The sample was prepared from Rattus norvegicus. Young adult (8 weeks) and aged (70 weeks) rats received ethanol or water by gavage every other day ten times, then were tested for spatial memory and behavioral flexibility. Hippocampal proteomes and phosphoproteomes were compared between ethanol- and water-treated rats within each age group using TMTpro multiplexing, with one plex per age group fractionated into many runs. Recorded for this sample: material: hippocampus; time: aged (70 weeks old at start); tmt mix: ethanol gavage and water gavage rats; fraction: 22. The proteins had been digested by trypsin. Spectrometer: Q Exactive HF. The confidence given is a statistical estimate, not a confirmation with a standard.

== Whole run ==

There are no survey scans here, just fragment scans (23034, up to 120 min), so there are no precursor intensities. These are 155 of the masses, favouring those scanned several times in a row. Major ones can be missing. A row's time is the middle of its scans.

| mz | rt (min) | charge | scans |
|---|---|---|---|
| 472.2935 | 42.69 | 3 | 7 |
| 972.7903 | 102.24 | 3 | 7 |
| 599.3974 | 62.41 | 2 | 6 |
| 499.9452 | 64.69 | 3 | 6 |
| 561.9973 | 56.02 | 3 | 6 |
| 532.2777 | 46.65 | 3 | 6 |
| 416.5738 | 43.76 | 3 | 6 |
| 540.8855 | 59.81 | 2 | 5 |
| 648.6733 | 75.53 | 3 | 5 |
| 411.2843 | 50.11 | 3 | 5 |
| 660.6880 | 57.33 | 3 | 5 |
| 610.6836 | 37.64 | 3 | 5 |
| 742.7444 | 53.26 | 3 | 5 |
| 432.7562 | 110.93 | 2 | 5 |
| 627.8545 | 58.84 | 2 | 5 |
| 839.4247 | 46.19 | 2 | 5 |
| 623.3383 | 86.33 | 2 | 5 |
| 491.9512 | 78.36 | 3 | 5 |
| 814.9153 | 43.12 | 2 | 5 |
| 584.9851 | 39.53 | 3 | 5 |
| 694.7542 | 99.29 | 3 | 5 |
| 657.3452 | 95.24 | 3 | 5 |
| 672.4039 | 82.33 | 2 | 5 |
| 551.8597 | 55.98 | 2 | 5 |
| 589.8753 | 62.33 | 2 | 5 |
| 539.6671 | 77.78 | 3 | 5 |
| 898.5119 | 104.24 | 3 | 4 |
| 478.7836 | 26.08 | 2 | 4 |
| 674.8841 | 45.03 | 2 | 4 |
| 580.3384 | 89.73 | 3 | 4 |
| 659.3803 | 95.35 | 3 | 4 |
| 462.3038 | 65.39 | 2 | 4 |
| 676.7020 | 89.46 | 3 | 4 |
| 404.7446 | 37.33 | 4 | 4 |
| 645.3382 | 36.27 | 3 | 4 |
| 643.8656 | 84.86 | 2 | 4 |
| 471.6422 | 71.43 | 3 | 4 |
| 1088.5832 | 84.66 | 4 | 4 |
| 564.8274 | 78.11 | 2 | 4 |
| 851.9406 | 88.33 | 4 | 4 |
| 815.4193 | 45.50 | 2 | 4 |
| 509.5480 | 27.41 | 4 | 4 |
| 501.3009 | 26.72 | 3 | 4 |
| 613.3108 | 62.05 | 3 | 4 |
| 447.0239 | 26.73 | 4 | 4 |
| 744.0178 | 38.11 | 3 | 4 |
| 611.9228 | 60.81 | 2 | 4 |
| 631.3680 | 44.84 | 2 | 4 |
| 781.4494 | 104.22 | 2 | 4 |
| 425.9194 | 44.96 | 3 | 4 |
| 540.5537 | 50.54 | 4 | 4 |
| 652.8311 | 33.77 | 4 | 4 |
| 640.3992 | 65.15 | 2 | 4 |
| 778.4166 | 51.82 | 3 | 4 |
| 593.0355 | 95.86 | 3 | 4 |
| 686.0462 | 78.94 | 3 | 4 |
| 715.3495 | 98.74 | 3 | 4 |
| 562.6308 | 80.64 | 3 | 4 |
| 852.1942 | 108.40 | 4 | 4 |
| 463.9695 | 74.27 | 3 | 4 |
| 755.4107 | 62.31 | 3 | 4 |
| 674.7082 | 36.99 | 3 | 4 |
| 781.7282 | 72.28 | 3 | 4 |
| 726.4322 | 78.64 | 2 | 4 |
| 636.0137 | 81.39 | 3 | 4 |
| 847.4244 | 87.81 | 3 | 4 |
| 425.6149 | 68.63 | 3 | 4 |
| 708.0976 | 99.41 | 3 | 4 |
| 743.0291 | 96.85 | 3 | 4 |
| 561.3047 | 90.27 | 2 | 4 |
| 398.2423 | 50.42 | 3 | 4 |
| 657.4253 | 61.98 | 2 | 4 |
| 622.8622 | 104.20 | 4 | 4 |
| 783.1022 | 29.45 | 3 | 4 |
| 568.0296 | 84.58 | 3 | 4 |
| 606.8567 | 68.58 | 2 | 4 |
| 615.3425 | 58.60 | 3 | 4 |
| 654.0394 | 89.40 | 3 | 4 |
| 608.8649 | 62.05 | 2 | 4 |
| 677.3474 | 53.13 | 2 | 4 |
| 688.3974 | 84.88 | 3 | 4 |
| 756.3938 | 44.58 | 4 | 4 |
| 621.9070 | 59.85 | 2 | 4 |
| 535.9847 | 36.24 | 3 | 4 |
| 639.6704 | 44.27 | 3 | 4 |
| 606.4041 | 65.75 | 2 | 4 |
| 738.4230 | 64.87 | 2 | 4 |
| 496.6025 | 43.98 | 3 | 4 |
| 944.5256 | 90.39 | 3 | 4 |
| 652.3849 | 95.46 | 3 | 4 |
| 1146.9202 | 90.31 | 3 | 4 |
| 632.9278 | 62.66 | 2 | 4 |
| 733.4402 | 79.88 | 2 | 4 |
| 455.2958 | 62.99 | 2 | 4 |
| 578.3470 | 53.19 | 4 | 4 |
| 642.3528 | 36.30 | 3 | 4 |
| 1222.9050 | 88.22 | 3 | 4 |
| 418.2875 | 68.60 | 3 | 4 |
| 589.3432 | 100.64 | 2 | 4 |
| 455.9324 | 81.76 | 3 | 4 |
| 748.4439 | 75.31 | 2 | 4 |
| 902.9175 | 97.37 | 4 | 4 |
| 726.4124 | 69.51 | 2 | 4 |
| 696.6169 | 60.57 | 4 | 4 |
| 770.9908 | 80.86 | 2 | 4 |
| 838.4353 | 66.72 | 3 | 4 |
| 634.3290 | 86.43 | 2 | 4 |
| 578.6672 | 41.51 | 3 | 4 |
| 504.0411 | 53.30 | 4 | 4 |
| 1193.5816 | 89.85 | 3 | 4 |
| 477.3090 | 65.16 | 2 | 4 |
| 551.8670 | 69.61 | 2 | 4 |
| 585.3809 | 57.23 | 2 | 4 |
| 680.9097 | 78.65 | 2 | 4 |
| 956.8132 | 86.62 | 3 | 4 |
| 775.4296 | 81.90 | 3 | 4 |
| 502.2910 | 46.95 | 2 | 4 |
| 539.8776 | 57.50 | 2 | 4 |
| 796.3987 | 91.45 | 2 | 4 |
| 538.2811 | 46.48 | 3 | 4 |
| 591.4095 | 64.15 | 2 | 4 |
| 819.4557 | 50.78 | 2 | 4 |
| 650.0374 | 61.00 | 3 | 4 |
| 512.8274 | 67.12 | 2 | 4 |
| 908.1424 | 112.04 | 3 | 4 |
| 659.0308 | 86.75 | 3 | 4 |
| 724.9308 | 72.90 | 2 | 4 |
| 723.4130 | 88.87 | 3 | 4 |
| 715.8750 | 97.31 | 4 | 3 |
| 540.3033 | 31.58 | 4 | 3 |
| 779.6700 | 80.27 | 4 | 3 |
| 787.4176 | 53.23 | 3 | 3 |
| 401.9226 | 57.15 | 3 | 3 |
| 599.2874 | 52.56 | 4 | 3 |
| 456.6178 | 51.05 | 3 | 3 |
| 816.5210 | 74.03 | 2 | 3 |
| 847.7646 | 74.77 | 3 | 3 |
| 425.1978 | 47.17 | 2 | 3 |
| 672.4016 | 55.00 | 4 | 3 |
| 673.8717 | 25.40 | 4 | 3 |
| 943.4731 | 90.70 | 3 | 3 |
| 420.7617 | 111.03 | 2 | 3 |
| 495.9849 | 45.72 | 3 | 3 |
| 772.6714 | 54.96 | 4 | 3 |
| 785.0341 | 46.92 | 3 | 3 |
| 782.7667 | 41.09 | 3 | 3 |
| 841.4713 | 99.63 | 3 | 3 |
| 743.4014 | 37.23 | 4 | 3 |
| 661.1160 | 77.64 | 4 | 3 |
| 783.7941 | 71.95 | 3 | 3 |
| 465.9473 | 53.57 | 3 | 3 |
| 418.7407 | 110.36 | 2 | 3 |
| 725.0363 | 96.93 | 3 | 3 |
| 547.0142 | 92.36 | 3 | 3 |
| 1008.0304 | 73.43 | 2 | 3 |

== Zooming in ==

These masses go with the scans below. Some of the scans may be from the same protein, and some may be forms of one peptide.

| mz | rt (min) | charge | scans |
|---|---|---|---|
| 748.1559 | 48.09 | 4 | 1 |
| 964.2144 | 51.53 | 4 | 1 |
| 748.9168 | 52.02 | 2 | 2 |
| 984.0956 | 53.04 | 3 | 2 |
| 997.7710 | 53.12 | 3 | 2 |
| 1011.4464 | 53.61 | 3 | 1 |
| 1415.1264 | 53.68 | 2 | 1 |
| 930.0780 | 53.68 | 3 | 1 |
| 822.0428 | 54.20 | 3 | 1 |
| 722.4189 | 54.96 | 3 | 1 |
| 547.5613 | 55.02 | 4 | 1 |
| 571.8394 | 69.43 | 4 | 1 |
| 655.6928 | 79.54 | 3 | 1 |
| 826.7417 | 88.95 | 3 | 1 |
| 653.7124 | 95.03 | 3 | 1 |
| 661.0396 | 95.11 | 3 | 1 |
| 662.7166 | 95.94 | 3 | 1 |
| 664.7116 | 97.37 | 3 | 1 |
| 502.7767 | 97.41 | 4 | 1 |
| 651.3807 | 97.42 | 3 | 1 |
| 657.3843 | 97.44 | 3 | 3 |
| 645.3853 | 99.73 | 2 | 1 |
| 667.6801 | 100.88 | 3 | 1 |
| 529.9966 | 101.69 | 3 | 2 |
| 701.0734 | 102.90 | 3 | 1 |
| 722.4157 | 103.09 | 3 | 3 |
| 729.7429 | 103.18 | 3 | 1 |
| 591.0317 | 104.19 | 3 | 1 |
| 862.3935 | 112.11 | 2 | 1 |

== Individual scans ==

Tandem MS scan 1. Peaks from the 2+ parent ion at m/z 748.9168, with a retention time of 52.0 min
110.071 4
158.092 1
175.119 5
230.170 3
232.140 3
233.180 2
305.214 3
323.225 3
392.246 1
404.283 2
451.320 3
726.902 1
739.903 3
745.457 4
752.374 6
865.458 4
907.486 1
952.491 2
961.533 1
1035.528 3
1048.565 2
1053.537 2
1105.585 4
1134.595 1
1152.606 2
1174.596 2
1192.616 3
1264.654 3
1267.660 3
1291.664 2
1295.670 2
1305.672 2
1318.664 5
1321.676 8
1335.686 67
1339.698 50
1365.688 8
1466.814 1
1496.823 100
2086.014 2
Putative peptide: [+304.2071]-SGSSELSTVIGR
How sure: strong
Also possible: nothing close
Protein: CUB and sushi domain-containing protein 3 (Csmd3, A0A8I6A4X5)
Annotated peaks:
110.071 4 unassigned
158.092 1 y1-NH3+
175.119 5 y1+
230.170 3 unassigned
232.140 3 y2+
233.180 2 unassigned
305.214 3 whole tag
323.225 3 unassigned
392.246 1 b1+
404.283 2 unassigned
451.320 3 unassigned
726.902 1 unassigned
739.903 3 parent-H2O++
745.457 4 y7+
752.374 6 b5+
865.458 4 b6+
907.486 1 unassigned
952.491 2 b7+
961.533 1 y9+
1035.528 3 b8-H2O+
1048.565 2 y10+
1053.537 2 b8+
1105.585 4 y11+
1134.595 1 b9-H2O+
1152.606 2 b9+
1174.596 2 unassigned
1192.616 3 unassigned
1264.654 3 unassigned
1267.660 3 unassigned
1291.664 2 unassigned
1295.670 2 unassigned
1305.672 2 unassigned
1318.664 5 unassigned
1321.676 8 unassigned
1335.686 67 unassigned
1339.698 50 unassigned
1365.688 8 unassigned
1466.814 1 unassigned
1496.823 100 parent+
2086.014 2 unassigned

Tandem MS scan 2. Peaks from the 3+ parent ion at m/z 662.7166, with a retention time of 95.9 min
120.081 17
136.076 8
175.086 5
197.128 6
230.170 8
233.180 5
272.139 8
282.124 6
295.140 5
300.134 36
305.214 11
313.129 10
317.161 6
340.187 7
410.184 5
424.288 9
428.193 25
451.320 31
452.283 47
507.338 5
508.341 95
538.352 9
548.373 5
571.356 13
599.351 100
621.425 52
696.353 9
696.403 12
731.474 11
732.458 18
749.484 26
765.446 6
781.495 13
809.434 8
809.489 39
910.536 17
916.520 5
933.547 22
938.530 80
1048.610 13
Putative peptide: [+304.2071]-FFPLEPW[+15.9949]QIGK[+304.2071]
How sure: weak
Also possible: [+304.2071]-FFPLEP[+15.9949]WQIGK[+304.2071] - very weak
The doubt is over which residue is modified.
Protein: D-dopachrome decarboxylase (Ddt, P80254), if the peptide is right
Annotated peaks (best match):
120.081 17 imm(F)
136.076 8 unassigned
175.086 5 unassigned
197.128 6 unassigned
230.170 8 unassigned
233.180 5 unassigned
272.139 8 int(PW[+15.9949]-CO)
282.124 6 unassigned
295.140 5 unassigned
300.134 36 int(PW[+15.9949])
305.214 11 whole tag
313.129 10 unassigned
317.161 6 unassigned
340.187 7 int(PLE)
410.184 5 unassigned
424.288 9 a1+
428.193 25 int(PW[+15.9949]Q)
451.320 31 y1+
452.283 47 b1+
507.338 5 unassigned
508.341 95 y2+
538.352 9 unassigned
548.373 5 unassigned
571.356 13 a2+
599.351 100 b2+
621.425 52 y3+
696.353 9 unassigned
696.403 12 b3+
731.474 11 y4-H2O+
732.458 18 y4-NH3+
749.484 26 y4+
765.446 6 unassigned
781.495 13 a4+
809.434 8 unassigned
809.489 39 b4+
910.536 17 a5+
916.520 5 unassigned
933.547 22 unassigned
938.530 80 b5+
1048.610 13 y6+

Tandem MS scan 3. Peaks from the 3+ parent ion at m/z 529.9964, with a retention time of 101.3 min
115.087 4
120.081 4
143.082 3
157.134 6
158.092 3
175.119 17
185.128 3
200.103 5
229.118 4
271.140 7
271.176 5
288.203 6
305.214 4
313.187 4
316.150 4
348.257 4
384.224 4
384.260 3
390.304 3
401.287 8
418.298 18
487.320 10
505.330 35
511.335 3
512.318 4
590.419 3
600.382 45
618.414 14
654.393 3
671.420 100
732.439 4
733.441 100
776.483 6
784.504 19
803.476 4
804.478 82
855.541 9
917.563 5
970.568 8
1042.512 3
Putative peptide: [+304.2071]-LSIDAIAAQLLR
How sure: very strong
Also possible: nothing close
Protein: RAB11-binding protein RELCH (Relch, A0A8I5ZRA1)
Annotated peaks:
115.087 4 int(AA-CO)
120.081 4 unassigned
143.082 3 int(AA)
157.134 6 int(AI-CO)
158.092 3 y1-NH3+
175.119 17 y1+
185.128 3 int(AI)
200.103 5 int(AQ)
229.118 4 int(ID)
271.140 7 int(AAQ)
271.176 5 y2-NH3+
288.203 6 y2+
305.214 4 whole tag
313.187 4 int(AQL)
316.150 4 int(SID)
348.257 4 unassigned
384.224 4 int(IAAQ)
384.260 3 y3-NH3+
390.304 3 a1+
401.287 8 y3+
418.298 18 b1+
487.320 10 b2-H2O+
505.330 35 b2+
511.335 3 y4-H2O+
512.318 4 y4-NH3+
590.419 3 a3+
600.382 45 y5+
618.414 14 b3+
654.393 3 y6-NH3+
671.420 100 y6+
732.439 4 unassigned
733.441 100 b4+
776.483 6 a5+
784.504 19 y7+
803.476 4 unassigned
804.478 82 b5+
855.541 9 y8+
917.563 5 b6+
970.568 8 y9+
1042.512 3 unassigned

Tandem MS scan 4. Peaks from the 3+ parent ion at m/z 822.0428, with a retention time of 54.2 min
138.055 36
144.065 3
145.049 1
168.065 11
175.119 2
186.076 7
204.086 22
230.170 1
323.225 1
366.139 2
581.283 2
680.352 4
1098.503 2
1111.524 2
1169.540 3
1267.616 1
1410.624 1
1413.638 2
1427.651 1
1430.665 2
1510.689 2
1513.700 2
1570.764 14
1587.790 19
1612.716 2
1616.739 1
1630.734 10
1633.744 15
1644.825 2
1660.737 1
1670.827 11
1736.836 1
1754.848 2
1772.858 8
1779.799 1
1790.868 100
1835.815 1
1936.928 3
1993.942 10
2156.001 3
Putative peptide: [+304.2071]-N[+876.3223]ATGMEVGWYR
How sure: strong
Also possible: nothing close
Protein: Myelin-oligodendrocyte glycoprotein (Mog, Q63345)
Annotated peaks:
138.055 36 HexNAc fragment oxonium
144.065 3 HexNAc fragment oxonium
145.049 1 unassigned
168.065 11 HexNAc-2H2O oxonium
175.119 2 y1+
186.076 7 HexNAc-H2O oxonium
204.086 22 HexNAc oxonium
230.170 1 unassigned
323.225 1 unassigned
366.139 2 HexHexNAc oxonium
581.283 2 y4+
680.352 4 y5+
1098.503 2 y9+
1111.524 2 unassigned
1169.540 3 y10+
1267.616 1 unassigned
1410.624 1 unassigned
1413.638 2 unassigned
1427.651 1 unassigned
1430.665 2 unassigned
1510.689 2 unassigned
1513.700 2 unassigned
1570.764 14 unassigned
1587.790 19 Y0+
1612.716 2 unassigned
1616.739 1 unassigned
1630.734 10 unassigned
1633.744 15 unassigned
1644.825 2 unassigned
1660.737 1 unassigned
1670.827 11 unassigned
1736.836 1 unassigned
1754.848 2 unassigned
1772.858 8 unassigned
1779.799 1 unassigned
1790.868 100 Y1+
1835.815 1 unassigned
1936.928 3 Y1+Fuc+
1993.942 10 Y2+
2156.001 3 Y3+

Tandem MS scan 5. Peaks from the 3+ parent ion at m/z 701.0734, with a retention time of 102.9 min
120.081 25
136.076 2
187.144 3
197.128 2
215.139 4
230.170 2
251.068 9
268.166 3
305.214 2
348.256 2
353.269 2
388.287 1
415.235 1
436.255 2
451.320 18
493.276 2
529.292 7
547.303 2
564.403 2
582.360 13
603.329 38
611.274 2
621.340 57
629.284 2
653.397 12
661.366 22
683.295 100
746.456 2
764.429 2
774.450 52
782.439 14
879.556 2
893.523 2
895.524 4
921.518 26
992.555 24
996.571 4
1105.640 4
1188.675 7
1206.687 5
Putative peptide: [+304.2071]-MGPALFAITIEAMK[+304.2071]
How sure: very strong
Also possible: nothing close
Protein: Importin subunit beta-1 (Kpnb1, P52296)
Annotated peaks:
120.081 25 imm(F)
136.076 2 unassigned
187.144 3 int(IT-CO)
197.128 2 int(IT-H2O)
215.139 4 int(IT)
230.170 2 unassigned
251.068 9 unassigned
268.166 3 unassigned
305.214 2 whole tag
348.256 2 unassigned
353.269 2 unassigned
388.287 1 unassigned
415.235 1 unassigned
436.255 2 b1+
451.320 18 y1+
493.276 2 b2+
529.292 7 unassigned
547.303 2 unassigned
564.403 2 unassigned
582.360 13 y2+
603.329 38 unassigned
611.274 2 unassigned
621.340 57 unassigned
629.284 2 unassigned
653.397 12 y3+
661.366 22 b4+
683.295 100 unassigned
746.456 2 a5+
764.429 2 y4-H2O+
774.450 52 b5+
782.439 14 y4+
879.556 2 unassigned
893.523 2 a6+
895.524 4 y5+
921.518 26 b6+
992.555 24 b7+
996.571 4 y6+
1105.640 4 b8+
1188.675 7 b9-H2O+
1206.687 5 b9+

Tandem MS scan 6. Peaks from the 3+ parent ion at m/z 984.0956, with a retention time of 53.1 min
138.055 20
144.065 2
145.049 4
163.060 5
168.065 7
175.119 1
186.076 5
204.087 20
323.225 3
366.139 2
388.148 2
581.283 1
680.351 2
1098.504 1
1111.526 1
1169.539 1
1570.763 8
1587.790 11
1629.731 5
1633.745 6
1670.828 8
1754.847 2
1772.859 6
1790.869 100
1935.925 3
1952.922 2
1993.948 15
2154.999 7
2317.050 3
Putative peptide: [+304.2071]-NATGMEVGWYR, glycosylated (about 1362 Da of glycan, composition uncertain)
How sure: strong
Also possible: nothing close
Protein: Myelin-oligodendrocyte glycoprotein (Mog, Q63345)
Annotated peaks:
138.055 20 HexNAc fragment oxonium
144.065 2 HexNAc fragment oxonium
145.049 4 unassigned
163.060 5 unassigned
168.065 7 HexNAc-2H2O oxonium
175.119 1 y1+
186.076 5 HexNAc-H2O oxonium
204.087 20 HexNAc oxonium
323.225 3 unassigned
366.139 2 HexHexNAc oxonium
388.148 2 unassigned
581.283 1 y4+
680.351 2 y5+
1098.504 1 y9+
1111.526 1 unassigned
1169.539 1 y10+
1570.763 8 unassigned
1587.790 11 Y0+
1629.731 5 unassigned
1633.745 6 unassigned
1670.828 8 unassigned
1754.847 2 unassigned
1772.859 6 unassigned
1790.869 100 Y1+
1935.925 3 unassigned
1952.922 2 unassigned
1993.948 15 Y2+
2154.999 7 unassigned
2317.050 3 unassigned

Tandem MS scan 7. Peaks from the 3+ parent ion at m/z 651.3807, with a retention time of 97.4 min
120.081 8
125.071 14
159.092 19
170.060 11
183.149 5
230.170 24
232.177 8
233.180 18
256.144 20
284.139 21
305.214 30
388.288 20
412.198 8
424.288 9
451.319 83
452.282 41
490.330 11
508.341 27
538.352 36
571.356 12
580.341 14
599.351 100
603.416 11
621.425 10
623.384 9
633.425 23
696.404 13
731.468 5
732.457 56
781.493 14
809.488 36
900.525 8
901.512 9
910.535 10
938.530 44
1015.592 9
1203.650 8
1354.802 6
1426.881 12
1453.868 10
Putative peptide: none found

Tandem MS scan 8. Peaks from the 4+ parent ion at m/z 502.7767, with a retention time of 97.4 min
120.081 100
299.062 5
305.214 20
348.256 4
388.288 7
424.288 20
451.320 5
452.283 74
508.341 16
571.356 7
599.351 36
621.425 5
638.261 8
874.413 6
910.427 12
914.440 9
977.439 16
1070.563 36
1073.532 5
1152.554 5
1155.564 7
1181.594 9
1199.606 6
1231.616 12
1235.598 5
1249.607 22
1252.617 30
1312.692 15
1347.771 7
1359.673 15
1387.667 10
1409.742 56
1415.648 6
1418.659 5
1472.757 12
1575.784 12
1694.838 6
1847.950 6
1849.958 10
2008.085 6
Putative peptide: [+304.2071]-FFPLEPWQIGK[+304.2071] + a calcium ion in place of two protons (+37.947 Da) (site open)
How sure: strong
Also possible: nothing close
Protein: D-dopachrome decarboxylase (Ddt, P80254)
Annotated peaks:
120.081 100 imm(F)
299.062 5 unassigned
305.214 20 whole tag
348.256 4 unassigned
388.288 7 unassigned
424.288 20 a1+
451.320 5 y1+
452.283 74 b1+
508.341 16 y2+
571.356 7 a2+
599.351 36 b2+
621.425 5 y3+
638.261 8 unassigned
874.413 6 unassigned
910.427 12 unassigned
914.440 9 unassigned
977.439 16 unassigned
1070.563 36 unassigned
1073.532 5 b6+
1152.554 5 unassigned
1155.564 7 unassigned
1181.594 9 y7-H2O+
1199.606 6 y7+
1231.616 12 unassigned
1235.598 5 unassigned
1249.607 22 unassigned
1252.617 30 unassigned
1312.692 15 y8+
1347.771 7 unassigned
1359.673 15 a8+
1387.667 10 b8+
1409.742 56 y9+
1415.648 6 unassigned
1418.659 5 unassigned
1472.757 12 unassigned
1575.784 12 unassigned
1694.838 6 unassigned
1847.950 6 unassigned
1849.958 10 unassigned
2008.085 6 parent+

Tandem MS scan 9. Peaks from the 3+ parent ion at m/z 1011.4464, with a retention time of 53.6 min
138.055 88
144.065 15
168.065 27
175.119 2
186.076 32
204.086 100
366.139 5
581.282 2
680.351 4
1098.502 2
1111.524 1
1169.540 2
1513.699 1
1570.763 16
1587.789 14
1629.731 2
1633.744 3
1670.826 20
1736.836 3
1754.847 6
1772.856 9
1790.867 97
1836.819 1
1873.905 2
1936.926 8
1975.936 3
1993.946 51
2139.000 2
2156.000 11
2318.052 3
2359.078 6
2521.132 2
Putative peptide: [+304.2071]-N[+1444.5339]ATGMEVGWYR
How sure: strong
Also possible: nothing close
Protein: Myelin-oligodendrocyte glycoprotein (Mog, Q63345)
Annotated peaks:
138.055 88 HexNAc fragment oxonium
144.065 15 HexNAc fragment oxonium
168.065 27 HexNAc-2H2O oxonium
175.119 2 y1+
186.076 32 HexNAc-H2O oxonium
204.086 100 HexNAc oxonium
366.139 5 HexHexNAc oxonium
581.282 2 y4+
680.351 4 y5+
1098.502 2 y9+
1111.524 1 unassigned
1169.540 2 y10+
1513.699 1 unassigned
1570.763 16 unassigned
1587.789 14 Y0+
1629.731 2 unassigned
1633.744 3 unassigned
1670.826 20 unassigned
1736.836 3 unassigned
1754.847 6 unassigned
1772.856 9 unassigned
1790.867 97 Y1+
1836.819 1 unassigned
1873.905 2 unassigned
1936.926 8 Y1+Fuc+
1975.936 3 unassigned
1993.946 51 Y2+
2139.000 2 unassigned
2156.000 11 Y3+
2318.052 3 Y4+
2359.078 6 unassigned
2521.132 2 unassigned

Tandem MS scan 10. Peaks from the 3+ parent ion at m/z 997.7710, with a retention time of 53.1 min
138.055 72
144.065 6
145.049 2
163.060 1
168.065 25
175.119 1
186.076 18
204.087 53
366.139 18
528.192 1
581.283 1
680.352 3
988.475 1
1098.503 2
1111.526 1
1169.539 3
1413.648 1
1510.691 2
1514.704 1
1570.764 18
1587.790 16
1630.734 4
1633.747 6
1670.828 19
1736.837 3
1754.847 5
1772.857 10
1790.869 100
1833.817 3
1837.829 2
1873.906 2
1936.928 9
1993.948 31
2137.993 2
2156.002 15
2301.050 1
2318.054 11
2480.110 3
Putative peptide: [+304.2071]-N[+1403.5073]ATGMEVGWYR
How sure: strong
Also possible: nothing close
Protein: Myelin-oligodendrocyte glycoprotein (Mog, Q63345)
Annotated peaks:
138.055 72 HexNAc fragment oxonium
144.065 6 HexNAc fragment oxonium
145.049 2 unassigned
163.060 1 unassigned
168.065 25 HexNAc-2H2O oxonium
175.119 1 y1+
186.076 18 HexNAc-H2O oxonium
204.087 53 HexNAc oxonium
366.139 18 HexHexNAc oxonium
528.192 1 Hex2HexNAc oxonium
581.283 1 y4+
680.352 3 y5+
988.475 1 unassigned
1098.503 2 y9+
1111.526 1 unassigned
1169.539 3 y10+
1413.648 1 unassigned
1510.691 2 unassigned
1514.704 1 unassigned
1570.764 18 unassigned
1587.790 16 Y0+
1630.734 4 unassigned
1633.747 6 unassigned
1670.828 19 unassigned
1736.837 3 unassigned
1754.847 5 unassigned
1772.857 10 unassigned
1790.869 100 Y1+
1833.817 3 unassigned
1837.829 2 unassigned
1873.906 2 unassigned
1936.928 9 Y1+Fuc+
1993.948 31 Y2+
2137.993 2 unassigned
2156.002 15 Y3+
2301.050 1 unassigned
2318.054 11 Y4+
2480.110 3 Y5+

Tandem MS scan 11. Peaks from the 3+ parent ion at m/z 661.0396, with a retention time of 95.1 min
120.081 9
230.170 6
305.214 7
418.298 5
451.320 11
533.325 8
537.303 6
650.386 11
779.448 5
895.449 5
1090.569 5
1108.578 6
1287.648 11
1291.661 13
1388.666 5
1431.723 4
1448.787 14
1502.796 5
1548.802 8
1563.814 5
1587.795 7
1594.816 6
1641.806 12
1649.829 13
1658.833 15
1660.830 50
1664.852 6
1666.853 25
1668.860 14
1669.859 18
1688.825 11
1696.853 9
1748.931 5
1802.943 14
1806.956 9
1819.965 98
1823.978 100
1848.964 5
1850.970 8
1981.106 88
Putative peptide: no peptide assigned

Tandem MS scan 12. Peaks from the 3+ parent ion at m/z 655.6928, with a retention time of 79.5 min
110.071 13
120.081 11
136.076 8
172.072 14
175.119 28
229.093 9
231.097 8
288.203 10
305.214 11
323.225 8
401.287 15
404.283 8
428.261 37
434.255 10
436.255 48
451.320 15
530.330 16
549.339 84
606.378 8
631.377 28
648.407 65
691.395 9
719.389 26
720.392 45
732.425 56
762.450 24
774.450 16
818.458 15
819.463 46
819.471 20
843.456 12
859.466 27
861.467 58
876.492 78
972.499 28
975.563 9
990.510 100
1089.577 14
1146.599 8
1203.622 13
Putative peptide: [+304.2071]-MIVNGGVEETTELLR
How sure: very strong
Also possible: nothing close
Protein: Aldehyde dehydrogenase family 3 member A2 (Aldh3a2, P30839)
Annotated peaks:
110.071 13 unassigned
120.081 11 unassigned
136.076 8 unassigned
172.072 14 int(NG)
175.119 28 y1+
229.093 9 int(NGG)
231.097 8 int(ET)
288.203 10 y2+
305.214 11 whole tag
323.225 8 unassigned
401.287 15 y3+
404.283 8 unassigned
428.261 37 unassigned
434.255 10 unassigned
436.255 48 b1+
451.320 15 unassigned
530.330 16 y4+
549.339 84 b2+
606.378 8 unassigned
631.377 28 y5+
648.407 65 b3+
691.395 9 unassigned
719.389 26 unassigned
720.392 45 unassigned
732.425 56 y6+
762.450 24 b4+
774.450 16 unassigned
818.458 15 unassigned
819.463 46 unassigned
819.471 20 b5+
843.456 12 y7-H2O+
859.466 27 b6-NH3+
861.467 58 y7+
876.492 78 b6+
972.499 28 y8-H2O+
975.563 9 b7+
990.510 100 y8+
1089.577 14 y9+
1146.599 8 y10+
1203.622 13 y11+

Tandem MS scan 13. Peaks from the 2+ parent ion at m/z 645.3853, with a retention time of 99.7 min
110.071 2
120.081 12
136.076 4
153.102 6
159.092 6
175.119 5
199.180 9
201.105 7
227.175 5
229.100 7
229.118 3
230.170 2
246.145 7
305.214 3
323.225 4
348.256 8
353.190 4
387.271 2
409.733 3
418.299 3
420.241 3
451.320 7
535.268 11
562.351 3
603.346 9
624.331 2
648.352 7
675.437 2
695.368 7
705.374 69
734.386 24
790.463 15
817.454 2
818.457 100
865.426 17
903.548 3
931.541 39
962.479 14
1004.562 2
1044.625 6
Putative peptide: [+304.2071]-DDIGIILIN
How sure: very strong
Also possible: nothing close
Protein: V-type proton ATPase subunit F (Atp6v1f, P50408)
Annotated peaks:
110.071 2 unassigned
120.081 12 unassigned
136.076 4 unassigned
153.102 6 unassigned
159.092 6 unassigned
175.119 5 unassigned
199.180 9 int(II-CO)
201.105 7 unassigned
227.175 5 int(II)
229.100 7 unassigned
229.118 3 y2-NH3+
230.170 2 unassigned
246.145 7 y2+
305.214 3 whole tag
323.225 4 unassigned
348.256 8 unassigned
353.190 4 unassigned
387.271 2 unassigned
409.733 3 unassigned
418.299 3 unassigned
420.241 3 b1+
451.320 7 unassigned
535.268 11 b2+
562.351 3 unassigned
603.346 9 unassigned
624.331 2 unassigned
648.352 7 b3+
675.437 2 unassigned
695.368 7 unassigned
705.374 69 b4+
734.386 24 unassigned
790.463 15 a5+
817.454 2 unassigned
818.457 100 b5+
865.426 17 unassigned
903.548 3 a6+
931.541 39 b6+
962.479 14 unassigned
1004.562 2 unassigned
1044.625 6 b7+

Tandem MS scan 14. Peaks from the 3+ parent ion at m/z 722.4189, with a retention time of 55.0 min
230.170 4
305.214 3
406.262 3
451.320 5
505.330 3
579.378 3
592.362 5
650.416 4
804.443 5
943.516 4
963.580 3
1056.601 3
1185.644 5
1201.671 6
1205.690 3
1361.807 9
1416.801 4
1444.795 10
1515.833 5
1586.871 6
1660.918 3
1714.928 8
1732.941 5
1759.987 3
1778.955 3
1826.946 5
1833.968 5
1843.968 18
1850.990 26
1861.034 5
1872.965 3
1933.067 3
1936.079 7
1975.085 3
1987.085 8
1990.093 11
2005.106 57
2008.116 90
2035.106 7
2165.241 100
Putative peptide: [+304.2071]-TVSPDRLELEAAQK[+304.2071]
How sure: very strong
Also possible: nothing close
Protein: Importin subunit beta-1 (Kpnb1, P52296)
Annotated peaks:
230.170 4 unassigned
305.214 3 whole tag
406.262 3 b1+
451.320 5 y1+
505.330 3 b2+
579.378 3 y2+
592.362 5 b3+
650.416 4 y3+
804.443 5 b5+
943.516 4 b6-NH3+
963.580 3 y6+
1056.601 3 b7-NH3+
1185.644 5 b8-NH3+
1201.671 6 unassigned
1205.690 3 unassigned
1361.807 9 y9+
1416.801 4 a10+
1444.795 10 b10+
1515.833 5 b11+
1586.871 6 b12+
1660.918 3 y12+
1714.928 8 b13+
1732.941 5 unassigned
1759.987 3 y13+
1778.955 3 unassigned
1826.946 5 unassigned
1833.968 5 unassigned
1843.968 18 unassigned
1850.990 26 unassigned
1861.034 5 unassigned
1872.965 3 unassigned
1933.067 3 unassigned
1936.079 7 unassigned
1975.085 3 unassigned
1987.085 8 unassigned
1990.093 11 unassigned
2005.106 57 unassigned
2008.116 90 unassigned
2035.106 7 unassigned
2165.241 100 parent+

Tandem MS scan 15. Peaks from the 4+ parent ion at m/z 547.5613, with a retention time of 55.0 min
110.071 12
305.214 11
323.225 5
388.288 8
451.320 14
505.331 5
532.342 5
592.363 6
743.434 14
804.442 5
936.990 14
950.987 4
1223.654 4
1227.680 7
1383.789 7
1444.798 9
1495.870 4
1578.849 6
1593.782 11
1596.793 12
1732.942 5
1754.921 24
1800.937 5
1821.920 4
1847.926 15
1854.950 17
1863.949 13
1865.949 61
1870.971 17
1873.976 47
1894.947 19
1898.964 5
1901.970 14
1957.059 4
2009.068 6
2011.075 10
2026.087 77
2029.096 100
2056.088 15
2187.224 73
Putative peptide: unassigned

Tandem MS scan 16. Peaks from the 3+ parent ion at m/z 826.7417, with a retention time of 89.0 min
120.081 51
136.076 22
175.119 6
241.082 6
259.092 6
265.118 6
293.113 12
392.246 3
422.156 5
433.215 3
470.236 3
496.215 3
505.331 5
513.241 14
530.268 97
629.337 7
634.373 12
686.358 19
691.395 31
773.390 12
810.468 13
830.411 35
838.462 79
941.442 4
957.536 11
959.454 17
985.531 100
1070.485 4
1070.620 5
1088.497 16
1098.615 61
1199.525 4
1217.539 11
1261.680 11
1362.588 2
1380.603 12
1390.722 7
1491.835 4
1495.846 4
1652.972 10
Putative peptide: [+304.2071]-SLEGFFIYEEEGSGVPGSNR
How sure: very strong
Also possible: nothing close
Protein: Raftlin family member 2 (Rftn2, A0A8I5XV77)
Annotated peaks:
120.081 51 imm(F)
136.076 22 imm(Y)
175.119 6 y1+
241.082 6 int(EE-H2O)
259.092 6 int(EE)
265.118 6 int(YE-CO)
293.113 12 int(YE)
392.246 3 b1+
422.156 5 int(YEE)
433.215 3 y4+
470.236 3 unassigned
496.215 3 unassigned
505.331 5 b2+
513.241 14 y5-NH3+
530.268 97 y5+
629.337 7 y6+
634.373 12 b3+
686.358 19 y7+
691.395 31 b4+
773.390 12 y8+
810.468 13 a5+
830.411 35 y9+
838.462 79 b5+
941.442 4 y10-H2O+
957.536 11 a6+
959.454 17 y10+
985.531 100 b6+
1070.485 4 y11-H2O+
1070.620 5 a7+
1088.497 16 y11+
1098.615 61 b7+
1199.525 4 y12-H2O+
1217.539 11 y12+
1261.680 11 b8+
1362.588 2 y13-H2O+
1380.603 12 y13+
1390.722 7 b9+
1491.835 4 unassigned
1495.846 4 unassigned
1652.972 10 unassigned

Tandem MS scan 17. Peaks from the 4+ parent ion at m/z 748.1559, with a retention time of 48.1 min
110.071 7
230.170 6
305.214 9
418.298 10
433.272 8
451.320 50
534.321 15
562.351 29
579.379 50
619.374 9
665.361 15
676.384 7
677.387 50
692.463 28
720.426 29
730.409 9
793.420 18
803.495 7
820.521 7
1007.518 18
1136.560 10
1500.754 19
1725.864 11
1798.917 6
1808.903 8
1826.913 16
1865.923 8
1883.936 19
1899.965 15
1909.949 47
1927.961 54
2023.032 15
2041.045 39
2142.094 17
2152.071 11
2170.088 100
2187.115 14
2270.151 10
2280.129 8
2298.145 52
Putative peptide: [+304.2071]-QTMQVDEHARPQTTLEQLQK[+304.2071]
How sure: very strong
Also possible: nothing close
Protein: Acetyl-Coenzyme A acyltransferase 2 (Mitochondrial 3-oxoacyl-Coenzyme A thiolase), isoform CRA_g (Acaa2, A6KRG4)
Annotated peaks:
110.071 7 imm(H)
230.170 6 unassigned
305.214 9 whole tag
418.298 10 unassigned
433.272 8 b1+
451.320 50 y1+
534.321 15 b2+
562.351 29 y2-NH3+
579.379 50 y2+
619.374 9 unassigned
665.361 15 b3+
676.384 7 unassigned
677.387 50 unassigned
692.463 28 y3+
720.426 29 unassigned
730.409 9 unassigned
793.420 18 b4+
803.495 7 y4-NH3+
820.521 7 y4+
1007.518 18 b6+
1136.560 10 b7+
1500.754 19 b10+
1725.864 11 b12+
1798.917 6 a13+
1808.903 8 b13-H2O+
1826.913 16 b13+
1865.923 8 unassigned
1883.936 19 unassigned
1899.965 15 a14+
1909.949 47 b14-H2O+
1927.961 54 b14+
2023.032 15 b15-H2O+
2041.045 39 b15+
2142.094 17 a16+
2152.071 11 b16-H2O+
2170.088 100 b16+
2187.115 14 unassigned
2270.151 10 a17+
2280.129 8 b17-H2O+
2298.145 52 b17+

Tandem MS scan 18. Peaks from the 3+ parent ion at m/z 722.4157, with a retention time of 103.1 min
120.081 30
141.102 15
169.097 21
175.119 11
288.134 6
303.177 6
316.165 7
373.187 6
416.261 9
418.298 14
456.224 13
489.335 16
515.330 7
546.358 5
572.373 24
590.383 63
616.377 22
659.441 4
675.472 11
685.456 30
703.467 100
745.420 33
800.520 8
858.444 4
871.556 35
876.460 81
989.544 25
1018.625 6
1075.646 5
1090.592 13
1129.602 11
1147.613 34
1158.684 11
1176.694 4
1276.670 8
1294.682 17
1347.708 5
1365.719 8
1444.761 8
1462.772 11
Putative peptide: [+304.2071]-IATIPAFGTIMETVIQR
How sure: very strong
Also possible: nothing close
Protein: RAB11-binding protein RELCH (Relch, A0A8I5ZRA1)
Annotated peaks:
120.081 30 imm(F)
141.102 15 int(PA-CO)
169.097 21 int(PA)
175.119 11 y1+
288.134 6 unassigned
303.177 6 y2+
316.165 7 int(PAF)
373.187 6 int(PAFG)
416.261 9 y3+
418.298 14 b1+
456.224 13 unassigned
489.335 16 b2+
515.330 7 y4+
546.358 5 unassigned
572.373 24 b3-H2O+
590.383 63 b3+
616.377 22 y5+
659.441 4 unassigned
675.472 11 a4+
685.456 30 b4-H2O+
703.467 100 b4+
745.420 33 y6+
800.520 8 b5+
858.444 4 y7-H2O+
871.556 35 b6+
876.460 81 y7+
989.544 25 y8+
1018.625 6 b7+
1075.646 5 b8+
1090.592 13 y9+
1129.602 11 y10-H2O+
1147.613 34 y10+
1158.684 11 b9-H2O+
1176.694 4 b9+
1276.670 8 y11-H2O+
1294.682 17 y11+
1347.708 5 y12-H2O+
1365.719 8 y12+
1444.761 8 y13-H2O+
1462.772 11 y13+

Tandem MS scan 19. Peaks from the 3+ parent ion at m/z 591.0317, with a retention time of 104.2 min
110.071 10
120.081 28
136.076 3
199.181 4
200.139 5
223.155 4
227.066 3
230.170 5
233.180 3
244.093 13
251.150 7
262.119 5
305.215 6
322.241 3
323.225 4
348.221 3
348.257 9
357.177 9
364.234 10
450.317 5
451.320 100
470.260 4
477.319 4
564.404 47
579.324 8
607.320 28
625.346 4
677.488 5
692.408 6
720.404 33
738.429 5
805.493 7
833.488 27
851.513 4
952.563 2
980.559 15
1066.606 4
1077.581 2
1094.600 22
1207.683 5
Putative peptide: DQLLHILFNLIK[+304.2071]
How sure: very strong
Also possible: nothing close
Protein: RAB11-binding protein RELCH (Relch, A0A8I5ZRA1)
Annotated peaks:
110.071 10 imm(H)
120.081 28 imm(F)
136.076 3 unassigned
199.181 4 unassigned
200.139 5 unassigned
223.155 4 int(LH-CO)
227.066 3 b2-NH3+
230.170 5 unassigned
233.180 3 unassigned
244.093 13 b2+
251.150 7 int(LH)
262.119 5 int(FN)
305.215 6 whole tag
322.241 3 unassigned
323.225 4 unassigned
348.221 3 unassigned
348.257 9 unassigned
357.177 9 b3+
364.234 10 int(LLH)
450.317 5 unassigned
451.320 100 y1+
470.260 4 b4+
477.319 4 int(LLHI)
564.404 47 y2+
579.324 8 a5+
607.320 28 b5+
625.346 4 unassigned
677.488 5 y3+
692.408 6 a6+
720.404 33 b6+
738.429 5 unassigned
805.493 7 a7+
833.488 27 b7+
851.513 4 unassigned
952.563 2 a8+
980.559 15 b8+
1066.606 4 a9+
1077.581 2 b9-NH3+
1094.600 22 b9+
1207.683 5 b10+

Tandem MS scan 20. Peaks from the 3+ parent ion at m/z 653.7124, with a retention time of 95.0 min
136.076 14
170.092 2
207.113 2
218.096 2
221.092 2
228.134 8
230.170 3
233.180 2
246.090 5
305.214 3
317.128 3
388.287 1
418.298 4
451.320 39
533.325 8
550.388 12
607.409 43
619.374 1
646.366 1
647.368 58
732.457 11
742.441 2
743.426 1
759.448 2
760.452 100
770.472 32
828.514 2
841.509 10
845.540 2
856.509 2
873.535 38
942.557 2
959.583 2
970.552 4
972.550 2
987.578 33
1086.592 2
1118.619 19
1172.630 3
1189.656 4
Putative peptide: [+304.2071]-LDNLLNMAYGVK[+304.2071]
How sure: very strong
Also possible: nothing close
Protein: ELAV-like protein 4 (Elavl4, O09032) (or a close relative)
Annotated peaks:
136.076 14 imm(Y)
170.092 2 unassigned
207.113 2 unassigned
218.096 2 int(NM-CO)
221.092 2 int(YG)
228.134 8 int(NL)
230.170 3 unassigned
233.180 2 unassigned
246.090 5 int(NM)
305.214 3 whole tag
317.128 3 int(NMA)
388.287 1 unassigned
418.298 4 b1+
451.320 39 y1+
533.325 8 b2+
550.388 12 y2+
607.409 43 y3+
619.374 1 a3+
646.366 1 unassigned
647.368 58 b3+
732.457 11 a4+
742.441 2 b4-H2O+
743.426 1 b4-NH3+
759.448 2 unassigned
760.452 100 b4+
770.472 32 y4+
828.514 2 unassigned
841.509 10 y5+
845.540 2 a5+
856.509 2 b5-NH3+
873.535 38 b5+
942.557 2 unassigned
959.583 2 a6+
970.552 4 b6-NH3+
972.550 2 y6+
987.578 33 b6+
1086.592 2 y7+
1118.619 19 b7+
1172.630 3 b8-NH3+
1189.656 4 b8+

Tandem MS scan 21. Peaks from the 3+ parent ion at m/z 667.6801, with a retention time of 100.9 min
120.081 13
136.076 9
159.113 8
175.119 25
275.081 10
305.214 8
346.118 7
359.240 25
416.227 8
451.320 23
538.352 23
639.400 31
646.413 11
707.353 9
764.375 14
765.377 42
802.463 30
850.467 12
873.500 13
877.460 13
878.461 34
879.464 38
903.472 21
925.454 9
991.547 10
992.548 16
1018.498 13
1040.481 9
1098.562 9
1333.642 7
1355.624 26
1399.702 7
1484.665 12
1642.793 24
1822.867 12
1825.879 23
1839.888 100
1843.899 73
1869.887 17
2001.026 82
Putative peptide: [+304.2071]-LLDTVDDMLANDIAR with a sodium ion in place of a proton (+21.982 Da); the site is not settled
How sure: weak
Also possible: nothing close
Protein: EH domain-containing protein 1 (Ehd1, Q641Z6), if the peptide is right
Annotated peaks:
120.081 13 unassigned
136.076 9 unassigned
159.113 8 unassigned
175.119 25 y1+
275.081 10 unassigned
305.214 8 whole tag
346.118 7 unassigned
359.240 25 y3+
416.227 8 unassigned
451.320 23 unassigned
538.352 23 unassigned
639.400 31 unassigned
646.413 11 b3+
707.353 9 unassigned
764.375 14 unassigned
765.377 42 unassigned
802.463 30 unassigned
850.467 12 unassigned
873.500 13 unassigned
877.460 13 unassigned
878.461 34 unassigned
879.464 38 unassigned
903.472 21 y8+
925.454 9 unassigned
991.547 10 unassigned
992.548 16 unassigned
1018.498 13 y9+
1040.481 9 unassigned
1098.562 9 b7+
1333.642 7 unassigned
1355.624 26 y12+
1399.702 7 unassigned
1484.665 12 unassigned
1642.793 24 b12+
1822.867 12 unassigned
1825.879 23 unassigned
1839.888 100 unassigned
1843.899 73 unassigned
1869.887 17 unassigned
2001.026 82 parent+

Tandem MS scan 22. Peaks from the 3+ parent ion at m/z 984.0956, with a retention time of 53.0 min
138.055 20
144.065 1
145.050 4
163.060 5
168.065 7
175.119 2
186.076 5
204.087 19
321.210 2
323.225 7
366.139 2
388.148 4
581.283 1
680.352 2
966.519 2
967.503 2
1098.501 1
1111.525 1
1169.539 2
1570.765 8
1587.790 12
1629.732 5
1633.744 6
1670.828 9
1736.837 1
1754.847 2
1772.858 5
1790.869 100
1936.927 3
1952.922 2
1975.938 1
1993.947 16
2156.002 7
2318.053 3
Putative peptide: [+304.2071]-N[+1362.4808]ATGMEVGWYR
How sure: strong
Also possible: nothing close
Protein: Myelin-oligodendrocyte glycoprotein (Mog, Q63345)
Annotated peaks:
138.055 20 HexNAc fragment oxonium
144.065 1 HexNAc fragment oxonium
145.050 4 unassigned
163.060 5 unassigned
168.065 7 HexNAc-2H2O oxonium
175.119 2 y1+
186.076 5 HexNAc-H2O oxonium
204.087 19 HexNAc oxonium
321.210 2 unassigned
323.225 7 unassigned
366.139 2 HexHexNAc oxonium
388.148 4 unassigned
581.283 1 y4+
680.352 2 y5+
966.519 2 unassigned
967.503 2 unassigned
1098.501 1 y9+
1111.525 1 unassigned
1169.539 2 y10+
1570.765 8 unassigned
1587.790 12 Y0+
1629.732 5 unassigned
1633.744 6 unassigned
1670.828 9 unassigned
1736.837 1 unassigned
1754.847 2 unassigned
1772.858 5 unassigned
1790.869 100 Y1+
1936.927 3 Y1+Fuc+
1952.922 2 unassigned
1975.938 1 unassigned
1993.947 16 Y2+
2156.002 7 Y3+
2318.053 3 Y4+

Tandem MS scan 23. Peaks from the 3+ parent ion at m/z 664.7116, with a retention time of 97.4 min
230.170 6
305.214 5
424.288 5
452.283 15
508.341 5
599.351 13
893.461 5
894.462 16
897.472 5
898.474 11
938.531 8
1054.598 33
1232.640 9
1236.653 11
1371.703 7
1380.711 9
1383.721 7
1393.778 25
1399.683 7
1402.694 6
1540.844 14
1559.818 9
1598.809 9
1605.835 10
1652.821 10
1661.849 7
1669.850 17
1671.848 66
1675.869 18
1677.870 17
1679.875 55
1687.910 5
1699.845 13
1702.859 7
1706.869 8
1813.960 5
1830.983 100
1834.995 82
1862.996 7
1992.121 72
Putative peptide: no confident match

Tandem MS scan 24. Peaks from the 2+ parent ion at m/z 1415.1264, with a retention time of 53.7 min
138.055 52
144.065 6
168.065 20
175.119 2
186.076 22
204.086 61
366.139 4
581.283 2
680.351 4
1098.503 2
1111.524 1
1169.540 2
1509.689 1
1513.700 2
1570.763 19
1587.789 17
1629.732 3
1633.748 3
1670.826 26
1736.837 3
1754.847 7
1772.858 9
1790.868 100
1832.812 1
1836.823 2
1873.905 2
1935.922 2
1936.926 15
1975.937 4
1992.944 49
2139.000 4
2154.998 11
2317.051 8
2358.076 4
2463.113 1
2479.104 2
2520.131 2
Putative peptide: [+304.2071]-N[+1241.4545]ATGMEVGWYR
How sure: strong
Also possible: nothing close
Protein: Myelin-oligodendrocyte glycoprotein (Mog, Q63345)
Annotated peaks:
138.055 52 HexNAc fragment oxonium
144.065 6 HexNAc fragment oxonium
168.065 20 HexNAc-2H2O oxonium
175.119 2 y1+
186.076 22 HexNAc-H2O oxonium
204.086 61 HexNAc oxonium
366.139 4 HexHexNAc oxonium
581.283 2 y4+
680.351 4 y5+
1098.503 2 y9+
1111.524 1 unassigned
1169.540 2 y10+
1509.689 1 unassigned
1513.700 2 unassigned
1570.763 19 unassigned
1587.789 17 Y0+
1629.732 3 unassigned
1633.748 3 unassigned
1670.826 26 unassigned
1736.837 3 unassigned
1754.847 7 unassigned
1772.858 9 unassigned
1790.868 100 Y1+
1832.812 1 unassigned
1836.823 2 unassigned
1873.905 2 unassigned
1935.922 2 unassigned
1936.926 15 Y1+Fuc+
1975.937 4 unassigned
1992.944 49 unassigned
2139.000 4 unassigned
2154.998 11 unassigned
2317.051 8 unassigned
2358.076 4 unassigned
2463.113 1 unassigned
2479.104 2 unassigned
2520.131 2 unassigned

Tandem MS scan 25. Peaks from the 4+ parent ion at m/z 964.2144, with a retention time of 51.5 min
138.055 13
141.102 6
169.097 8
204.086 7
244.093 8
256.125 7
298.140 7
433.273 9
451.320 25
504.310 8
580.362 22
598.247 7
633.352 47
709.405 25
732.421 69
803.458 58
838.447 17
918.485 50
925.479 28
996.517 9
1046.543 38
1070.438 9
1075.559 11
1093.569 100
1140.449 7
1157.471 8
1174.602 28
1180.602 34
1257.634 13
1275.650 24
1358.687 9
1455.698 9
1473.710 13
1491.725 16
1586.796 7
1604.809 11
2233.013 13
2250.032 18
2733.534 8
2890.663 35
Putative peptide: [+304.2071]-QAEVADQQTTDLPAENGETENQSPASEEEK[+304.2071]
How sure: very strong
Also possible: nothing close
Protein: High-mobility group nucleosome binding domain 1 (Hmgn1, Q5U1W8)
Annotated peaks:
138.055 13 unassigned
141.102 6 int(PA-CO)
169.097 8 int(PA)
204.086 7 unassigned
244.093 8 int(DQ)
256.125 7 unassigned
298.140 7 int(PAE)
433.273 9 b1+
451.320 25 y1+
504.310 8 b2+
580.362 22 y2+
598.247 7 int(PAENGE)
633.352 47 b3+
709.405 25 y3+
732.421 69 b4+
803.458 58 b5+
838.447 17 y4+
918.485 50 b6+
925.479 28 y5+
996.517 9 y6+
1046.543 38 b7+
1070.438 9 unassigned
1075.559 11 y7-H2O+
1093.569 100 y7+
1140.449 7 unassigned
1157.471 8 unassigned
1174.602 28 b8+
1180.602 34 y8+
1257.634 13 b9-H2O+
1275.650 24 b9+
1358.687 9 b10-H2O+
1455.698 9 unassigned
1473.710 13 b11-H2O+
1491.725 16 b11+
1586.796 7 b12-H2O+
1604.809 11 b12+
2233.013 13 y18-NH3+
2250.032 18 y18+
2733.534 8 unassigned
2890.663 35 unassigned

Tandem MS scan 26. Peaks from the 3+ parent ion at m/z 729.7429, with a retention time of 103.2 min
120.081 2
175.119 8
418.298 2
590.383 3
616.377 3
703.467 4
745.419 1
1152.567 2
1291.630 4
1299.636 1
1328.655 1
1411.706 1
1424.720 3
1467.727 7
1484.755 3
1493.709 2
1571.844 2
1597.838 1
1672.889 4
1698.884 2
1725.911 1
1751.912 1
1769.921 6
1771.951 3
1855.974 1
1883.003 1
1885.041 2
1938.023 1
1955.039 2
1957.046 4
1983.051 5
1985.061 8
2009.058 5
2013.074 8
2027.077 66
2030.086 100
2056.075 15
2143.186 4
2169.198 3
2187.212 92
Against scan 18, this peptide measures about 21.98 Da heavier. The peaks in common include that scan's b1+, b3+, b4+, y1+ and y5+. Moved by the same mass: that scan's y13+ to 1484.755.
Putative peptide: [+304.2071]-IATIPAFGTIMETVIQR + a sodium ion in place of a proton (+21.982 Da) (site open)
How sure: strong
Also possible: nothing close
Protein: RAB11-binding protein RELCH (Relch, A0A8I5ZRA1)
Annotated peaks:
120.081 2 imm(F)
175.119 8 y1+
418.298 2 b1+
590.383 3 b3+
616.377 3 y5+
703.467 4 b4+
745.419 1 unassigned
1152.567 2 y10-NH3+
1291.630 4 unassigned
1299.636 1 y11-NH3+
1328.655 1 unassigned
1411.706 1 unassigned
1424.720 3 unassigned
1467.727 7 y13-NH3+
1484.755 3 y13+
1493.709 2 unassigned
1571.844 2 b12+
1597.838 1 y14+
1672.889 4 b13+
1698.884 2 y15+
1725.911 1 unassigned
1751.912 1 y16-H2O+
1769.921 6 y16+
1771.951 3 b14+
1855.974 1 unassigned
1883.003 1 unassigned
1885.041 2 b15+
1938.023 1 unassigned
1955.039 2 unassigned
1957.046 4 unassigned
1983.051 5 unassigned
1985.061 8 unassigned
2009.058 5 unassigned
2013.074 8 unassigned
2027.077 66 unassigned
2030.086 100 unassigned
2056.075 15 unassigned
2143.186 4 unassigned
2169.198 3 unassigned
2187.212 92 parent+

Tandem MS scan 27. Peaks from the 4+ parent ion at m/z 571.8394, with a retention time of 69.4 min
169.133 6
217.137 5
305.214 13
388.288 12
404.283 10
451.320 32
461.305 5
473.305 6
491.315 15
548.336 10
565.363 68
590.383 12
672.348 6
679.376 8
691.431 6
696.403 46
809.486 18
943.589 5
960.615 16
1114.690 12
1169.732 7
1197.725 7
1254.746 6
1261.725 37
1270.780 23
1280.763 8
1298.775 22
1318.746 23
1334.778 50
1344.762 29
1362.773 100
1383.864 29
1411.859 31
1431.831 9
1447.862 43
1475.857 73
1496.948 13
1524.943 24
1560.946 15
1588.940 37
Putative peptide: [+304.2071]-VSVTIRPGM[+15.9949]TLLMNK[+304.2071]
How sure: very strong
Also possible: nothing close
Protein: D-dopachrome decarboxylase (Ddt, P80254)
Annotated peaks:
169.133 6 unassigned
217.137 5 unassigned
305.214 13 whole tag
388.288 12 unassigned
404.283 10 b1+
451.320 32 y1+
461.305 5 unassigned
473.305 6 b2-H2O+
491.315 15 b2+
548.336 10 y2-NH3+
565.363 68 y2+
590.383 12 b3+
672.348 6 unassigned
679.376 8 y3-NH3+
691.431 6 b4+
696.403 46 y3+
809.486 18 y4+
943.589 5 b6-NH3+
960.615 16 b6+
1114.690 12 b8+
1169.732 7 unassigned
1197.725 7 b9-CH4SO+
1254.746 6 unassigned
1261.725 37 b9+
1270.780 23 unassigned
1280.763 8 unassigned
1298.775 22 b10-CH4SO+
1318.746 23 unassigned
1334.778 50 a10+
1344.762 29 b10-H2O+
1362.773 100 b10+
1383.864 29 unassigned
1411.859 31 b11-CH4SO+
1431.831 9 unassigned
1447.862 43 a11+
1475.857 73 b11+
1496.948 13 unassigned
1524.943 24 b12-CH4SO+
1560.946 15 a12+
1588.940 37 b12+

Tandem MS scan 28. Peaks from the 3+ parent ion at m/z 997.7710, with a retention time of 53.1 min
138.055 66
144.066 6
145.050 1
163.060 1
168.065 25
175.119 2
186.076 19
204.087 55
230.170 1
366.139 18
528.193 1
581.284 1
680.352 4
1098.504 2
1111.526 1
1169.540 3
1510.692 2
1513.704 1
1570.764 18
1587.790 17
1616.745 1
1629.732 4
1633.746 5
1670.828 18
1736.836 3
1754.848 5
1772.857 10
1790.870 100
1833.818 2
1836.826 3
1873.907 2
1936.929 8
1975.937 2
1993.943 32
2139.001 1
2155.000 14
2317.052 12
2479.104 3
Putative peptide: [+304.2071]-N[+1403.5073]ATGMEVGWYR
How sure: strong
Also possible: nothing close
Protein: Myelin-oligodendrocyte glycoprotein (Mog, Q63345)
Annotated peaks:
138.055 66 HexNAc fragment oxonium
144.066 6 HexNAc fragment oxonium
145.050 1 unassigned
163.060 1 unassigned
168.065 25 HexNAc-2H2O oxonium
175.119 2 y1+
186.076 19 HexNAc-H2O oxonium
204.087 55 HexNAc oxonium
230.170 1 unassigned
366.139 18 HexHexNAc oxonium
528.193 1 Hex2HexNAc oxonium
581.284 1 y4+
680.352 4 y5+
1098.504 2 y9+
1111.526 1 unassigned
1169.540 3 y10+
1510.692 2 unassigned
1513.704 1 unassigned
1570.764 18 unassigned
1587.790 17 Y0+
1616.745 1 unassigned
1629.732 4 unassigned
1633.746 5 unassigned
1670.828 18 unassigned
1736.836 3 unassigned
1754.848 5 unassigned
1772.857 10 unassigned
1790.870 100 Y1+
1833.818 2 unassigned
1836.826 3 unassigned
1873.907 2 unassigned
1936.929 8 Y1+Fuc+
1975.937 2 unassigned
1993.943 32 Y2+
2139.001 1 unassigned
2155.000 14 unassigned
2317.052 12 unassigned
2479.104 3 unassigned

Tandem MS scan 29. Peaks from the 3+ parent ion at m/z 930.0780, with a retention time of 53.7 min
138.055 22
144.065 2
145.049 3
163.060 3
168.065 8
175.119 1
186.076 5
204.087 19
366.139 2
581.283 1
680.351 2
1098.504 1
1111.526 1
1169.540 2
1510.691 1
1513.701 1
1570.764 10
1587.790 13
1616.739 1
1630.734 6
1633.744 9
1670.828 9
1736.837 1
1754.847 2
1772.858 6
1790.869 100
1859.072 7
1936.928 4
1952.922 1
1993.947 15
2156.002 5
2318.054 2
Putative peptide: [+304.2071]-N[+1200.4280]ATGMEVGWYR
How sure: strong
Also possible: nothing close
Protein: Myelin-oligodendrocyte glycoprotein (Mog, Q63345)
Annotated peaks:
138.055 22 HexNAc fragment oxonium
144.065 2 HexNAc fragment oxonium
145.049 3 unassigned
163.060 3 unassigned
168.065 8 HexNAc-2H2O oxonium
175.119 1 y1+
186.076 5 HexNAc-H2O oxonium
204.087 19 HexNAc oxonium
366.139 2 HexHexNAc oxonium
581.283 1 y4+
680.351 2 y5+
1098.504 1 y9+
1111.526 1 unassigned
1169.540 2 y10+
1510.691 1 unassigned
1513.701 1 unassigned
1570.764 10 unassigned
1587.790 13 Y0+
1616.739 1 unassigned
1630.734 6 unassigned
1633.744 9 unassigned
1670.828 9 unassigned
1736.837 1 unassigned
1754.847 2 unassigned
1772.858 6 unassigned
1790.869 100 Y1+
1859.072 7 unassigned
1936.928 4 Y1+Fuc+
1952.922 1 unassigned
1993.947 15 Y2+
2156.002 5 Y3+
2318.054 2 Y4+

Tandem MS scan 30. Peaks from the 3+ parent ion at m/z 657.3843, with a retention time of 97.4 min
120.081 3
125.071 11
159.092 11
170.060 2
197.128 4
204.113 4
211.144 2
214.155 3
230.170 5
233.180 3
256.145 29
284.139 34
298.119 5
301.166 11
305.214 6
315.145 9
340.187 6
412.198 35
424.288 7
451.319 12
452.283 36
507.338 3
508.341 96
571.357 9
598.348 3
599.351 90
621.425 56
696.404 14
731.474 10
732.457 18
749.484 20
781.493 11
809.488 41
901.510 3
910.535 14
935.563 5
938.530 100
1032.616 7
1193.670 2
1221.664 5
Relative to scan 8, this peptide measures about 37.95 Da lighter. Recurring here: scan 8's b1+, b2+, y1+, y2+ and y3+.
Putative peptide: [+304.2071]-FFPLEPWQIGK[+304.2071]
How sure: very strong
Also possible: nothing close
Protein: D-dopachrome decarboxylase (Ddt, P80254)
Annotated peaks:
120.081 3 imm(F)
125.071 11 unassigned
159.092 11 imm(W)
170.060 2 unassigned
197.128 4 unassigned
204.113 4 unassigned
211.144 2 int(PL)
214.155 3 unassigned
230.170 5 unassigned
233.180 3 unassigned
256.145 29 int(PW-CO)
284.139 34 int(PW)
298.119 5 unassigned
301.166 11 unassigned
305.214 6 whole tag
315.145 9 int(WQ)
340.187 6 int(PLE)
412.198 35 int(PWQ)
424.288 7 a1+
451.319 12 y1+
452.283 36 b1+
507.338 3 unassigned
508.341 96 y2+
571.357 9 a2+
598.348 3 unassigned
599.351 90 b2+
621.425 56 y3+
696.404 14 b3+
731.474 10 y4-H2O+
732.457 18 y4-NH3+
749.484 20 y4+
781.493 11 a4+
809.488 41 b4+
901.510 3 unassigned
910.535 14 a5+
935.563 5 y5+
938.530 100 b5+
1032.616 7 y6+
1193.670 2 a7+
1221.664 5 b7+

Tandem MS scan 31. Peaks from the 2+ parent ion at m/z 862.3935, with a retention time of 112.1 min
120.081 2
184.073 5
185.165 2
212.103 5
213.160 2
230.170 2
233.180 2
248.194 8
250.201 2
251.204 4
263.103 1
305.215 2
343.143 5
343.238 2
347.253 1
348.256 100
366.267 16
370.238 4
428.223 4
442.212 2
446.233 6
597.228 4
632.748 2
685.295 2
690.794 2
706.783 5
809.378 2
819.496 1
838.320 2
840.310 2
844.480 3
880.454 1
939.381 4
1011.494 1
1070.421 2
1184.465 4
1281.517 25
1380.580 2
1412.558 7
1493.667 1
Putative peptide: unassigned

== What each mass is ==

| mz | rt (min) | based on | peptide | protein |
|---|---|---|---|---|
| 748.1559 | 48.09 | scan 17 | [+304.2071]-QTMQVDEHARPQTTLEQLQK[+304.2071] | Acaa2 |
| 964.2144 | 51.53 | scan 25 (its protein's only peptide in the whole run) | [+304.2071]-QAEVADQQTTDLPAENGETENQSPASEEEK[+304.2071] | Hmgn1 (rests on one peptide) |
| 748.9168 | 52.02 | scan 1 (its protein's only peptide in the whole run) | [+304.2071]-SGSSELSTVIGR | Csmd3 (rests on one peptide) |
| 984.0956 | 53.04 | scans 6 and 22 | [+304.2071]-NATGMEVGWYR plus an N-glycan near 1362 Da; its composition is open | Mog |
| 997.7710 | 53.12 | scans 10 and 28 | [+304.2071]-N[+1403.5073]ATGMEVGWYR | Mog |
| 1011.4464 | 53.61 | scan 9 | [+304.2071]-N[+1444.5339]ATGMEVGWYR | Mog |
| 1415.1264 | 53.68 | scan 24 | [+304.2071]-N[+1241.4545]ATGMEVGWYR | Mog |
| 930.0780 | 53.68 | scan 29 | [+304.2071]-N[+1200.4280]ATGMEVGWYR | Mog |
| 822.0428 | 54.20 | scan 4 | [+304.2071]-N[+876.3223]ATGMEVGWYR | Mog |
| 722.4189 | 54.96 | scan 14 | [+304.2071]-TVSPDRLELEAAQK[+304.2071] | Kpnb1 |
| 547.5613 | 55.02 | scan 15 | unlabelled | - |
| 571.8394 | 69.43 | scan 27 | [+304.2071]-VSVTIRPGM[+15.9949]TLLMNK[+304.2071] | Ddt |
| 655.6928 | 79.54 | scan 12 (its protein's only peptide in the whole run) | [+304.2071]-MIVNGGVEETTELLR | Aldh3a2 (rests on one peptide) |
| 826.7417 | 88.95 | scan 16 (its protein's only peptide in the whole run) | [+304.2071]-SLEGFFIYEEEGSGVPGSNR | Rftn2 (rests on one peptide) |
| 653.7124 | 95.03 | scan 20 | [+304.2071]-LDNLLNMAYGVK[+304.2071] | Elavl4 (or a close relative) |
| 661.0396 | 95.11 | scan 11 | unlabelled | - |
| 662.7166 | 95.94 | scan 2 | [+304.2071]-FFPLEPW[+15.9949]QIGK[+304.2071] (uncertain) | Ddt, if the peptide is right |
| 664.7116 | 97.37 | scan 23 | unlabelled | - |
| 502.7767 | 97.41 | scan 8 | [+304.2071]-FFPLEPWQIGK[+304.2071] + a calcium ion in place of two protons (+37.947 Da) (site open) | Ddt |
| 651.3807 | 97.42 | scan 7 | unlabelled | - |
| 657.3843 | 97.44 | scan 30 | [+304.2071]-FFPLEPWQIGK[+304.2071] | Ddt |
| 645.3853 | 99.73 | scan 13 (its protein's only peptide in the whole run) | [+304.2071]-DDIGIILIN | Atp6v1f (rests on one peptide) |
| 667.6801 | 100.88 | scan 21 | [+304.2071]-LLDTVDDMLANDIAR + a sodium ion in place of a proton (+21.982 Da) (site open) (only a guess) | Ehd1, if the peptide is right |
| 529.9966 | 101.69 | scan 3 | [+304.2071]-LSIDAIAAQLLR | Relch |
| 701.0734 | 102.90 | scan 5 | [+304.2071]-MGPALFAITIEAMK[+304.2071] | Kpnb1 |
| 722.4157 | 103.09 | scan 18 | [+304.2071]-IATIPAFGTIMETVIQR | Relch |
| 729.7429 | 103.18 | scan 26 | [+304.2071]-IATIPAFGTIMETVIQR + a sodium ion in place of a proton (+21.982 Da) (site open) | Relch |
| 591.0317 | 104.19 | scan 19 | DQLLHILFNLIK[+304.2071] | Relch |
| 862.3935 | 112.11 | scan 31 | unlabelled | - |

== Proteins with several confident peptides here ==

- Scans 3, 18, 19 and 26: 3 peptides of RAB11-binding protein RELCH (Relch, A0A8I5ZRA1). These scans cover residues 92-103, 570-581 and 1031-1047 of its 1226 residues.
- Scans 5 and 14: 2 peptides of Importin subunit beta-1 (Kpnb1, P52296). These scans cover residues 10-23 and 255-268 of its 875 residues.
- Scans 8, 27 and 30: 2 peptides of D-dopachrome decarboxylase (Ddt, P80254). These scans cover residues 38-52 and 100-110 of its 118 residues. Scan 2 may belong here too.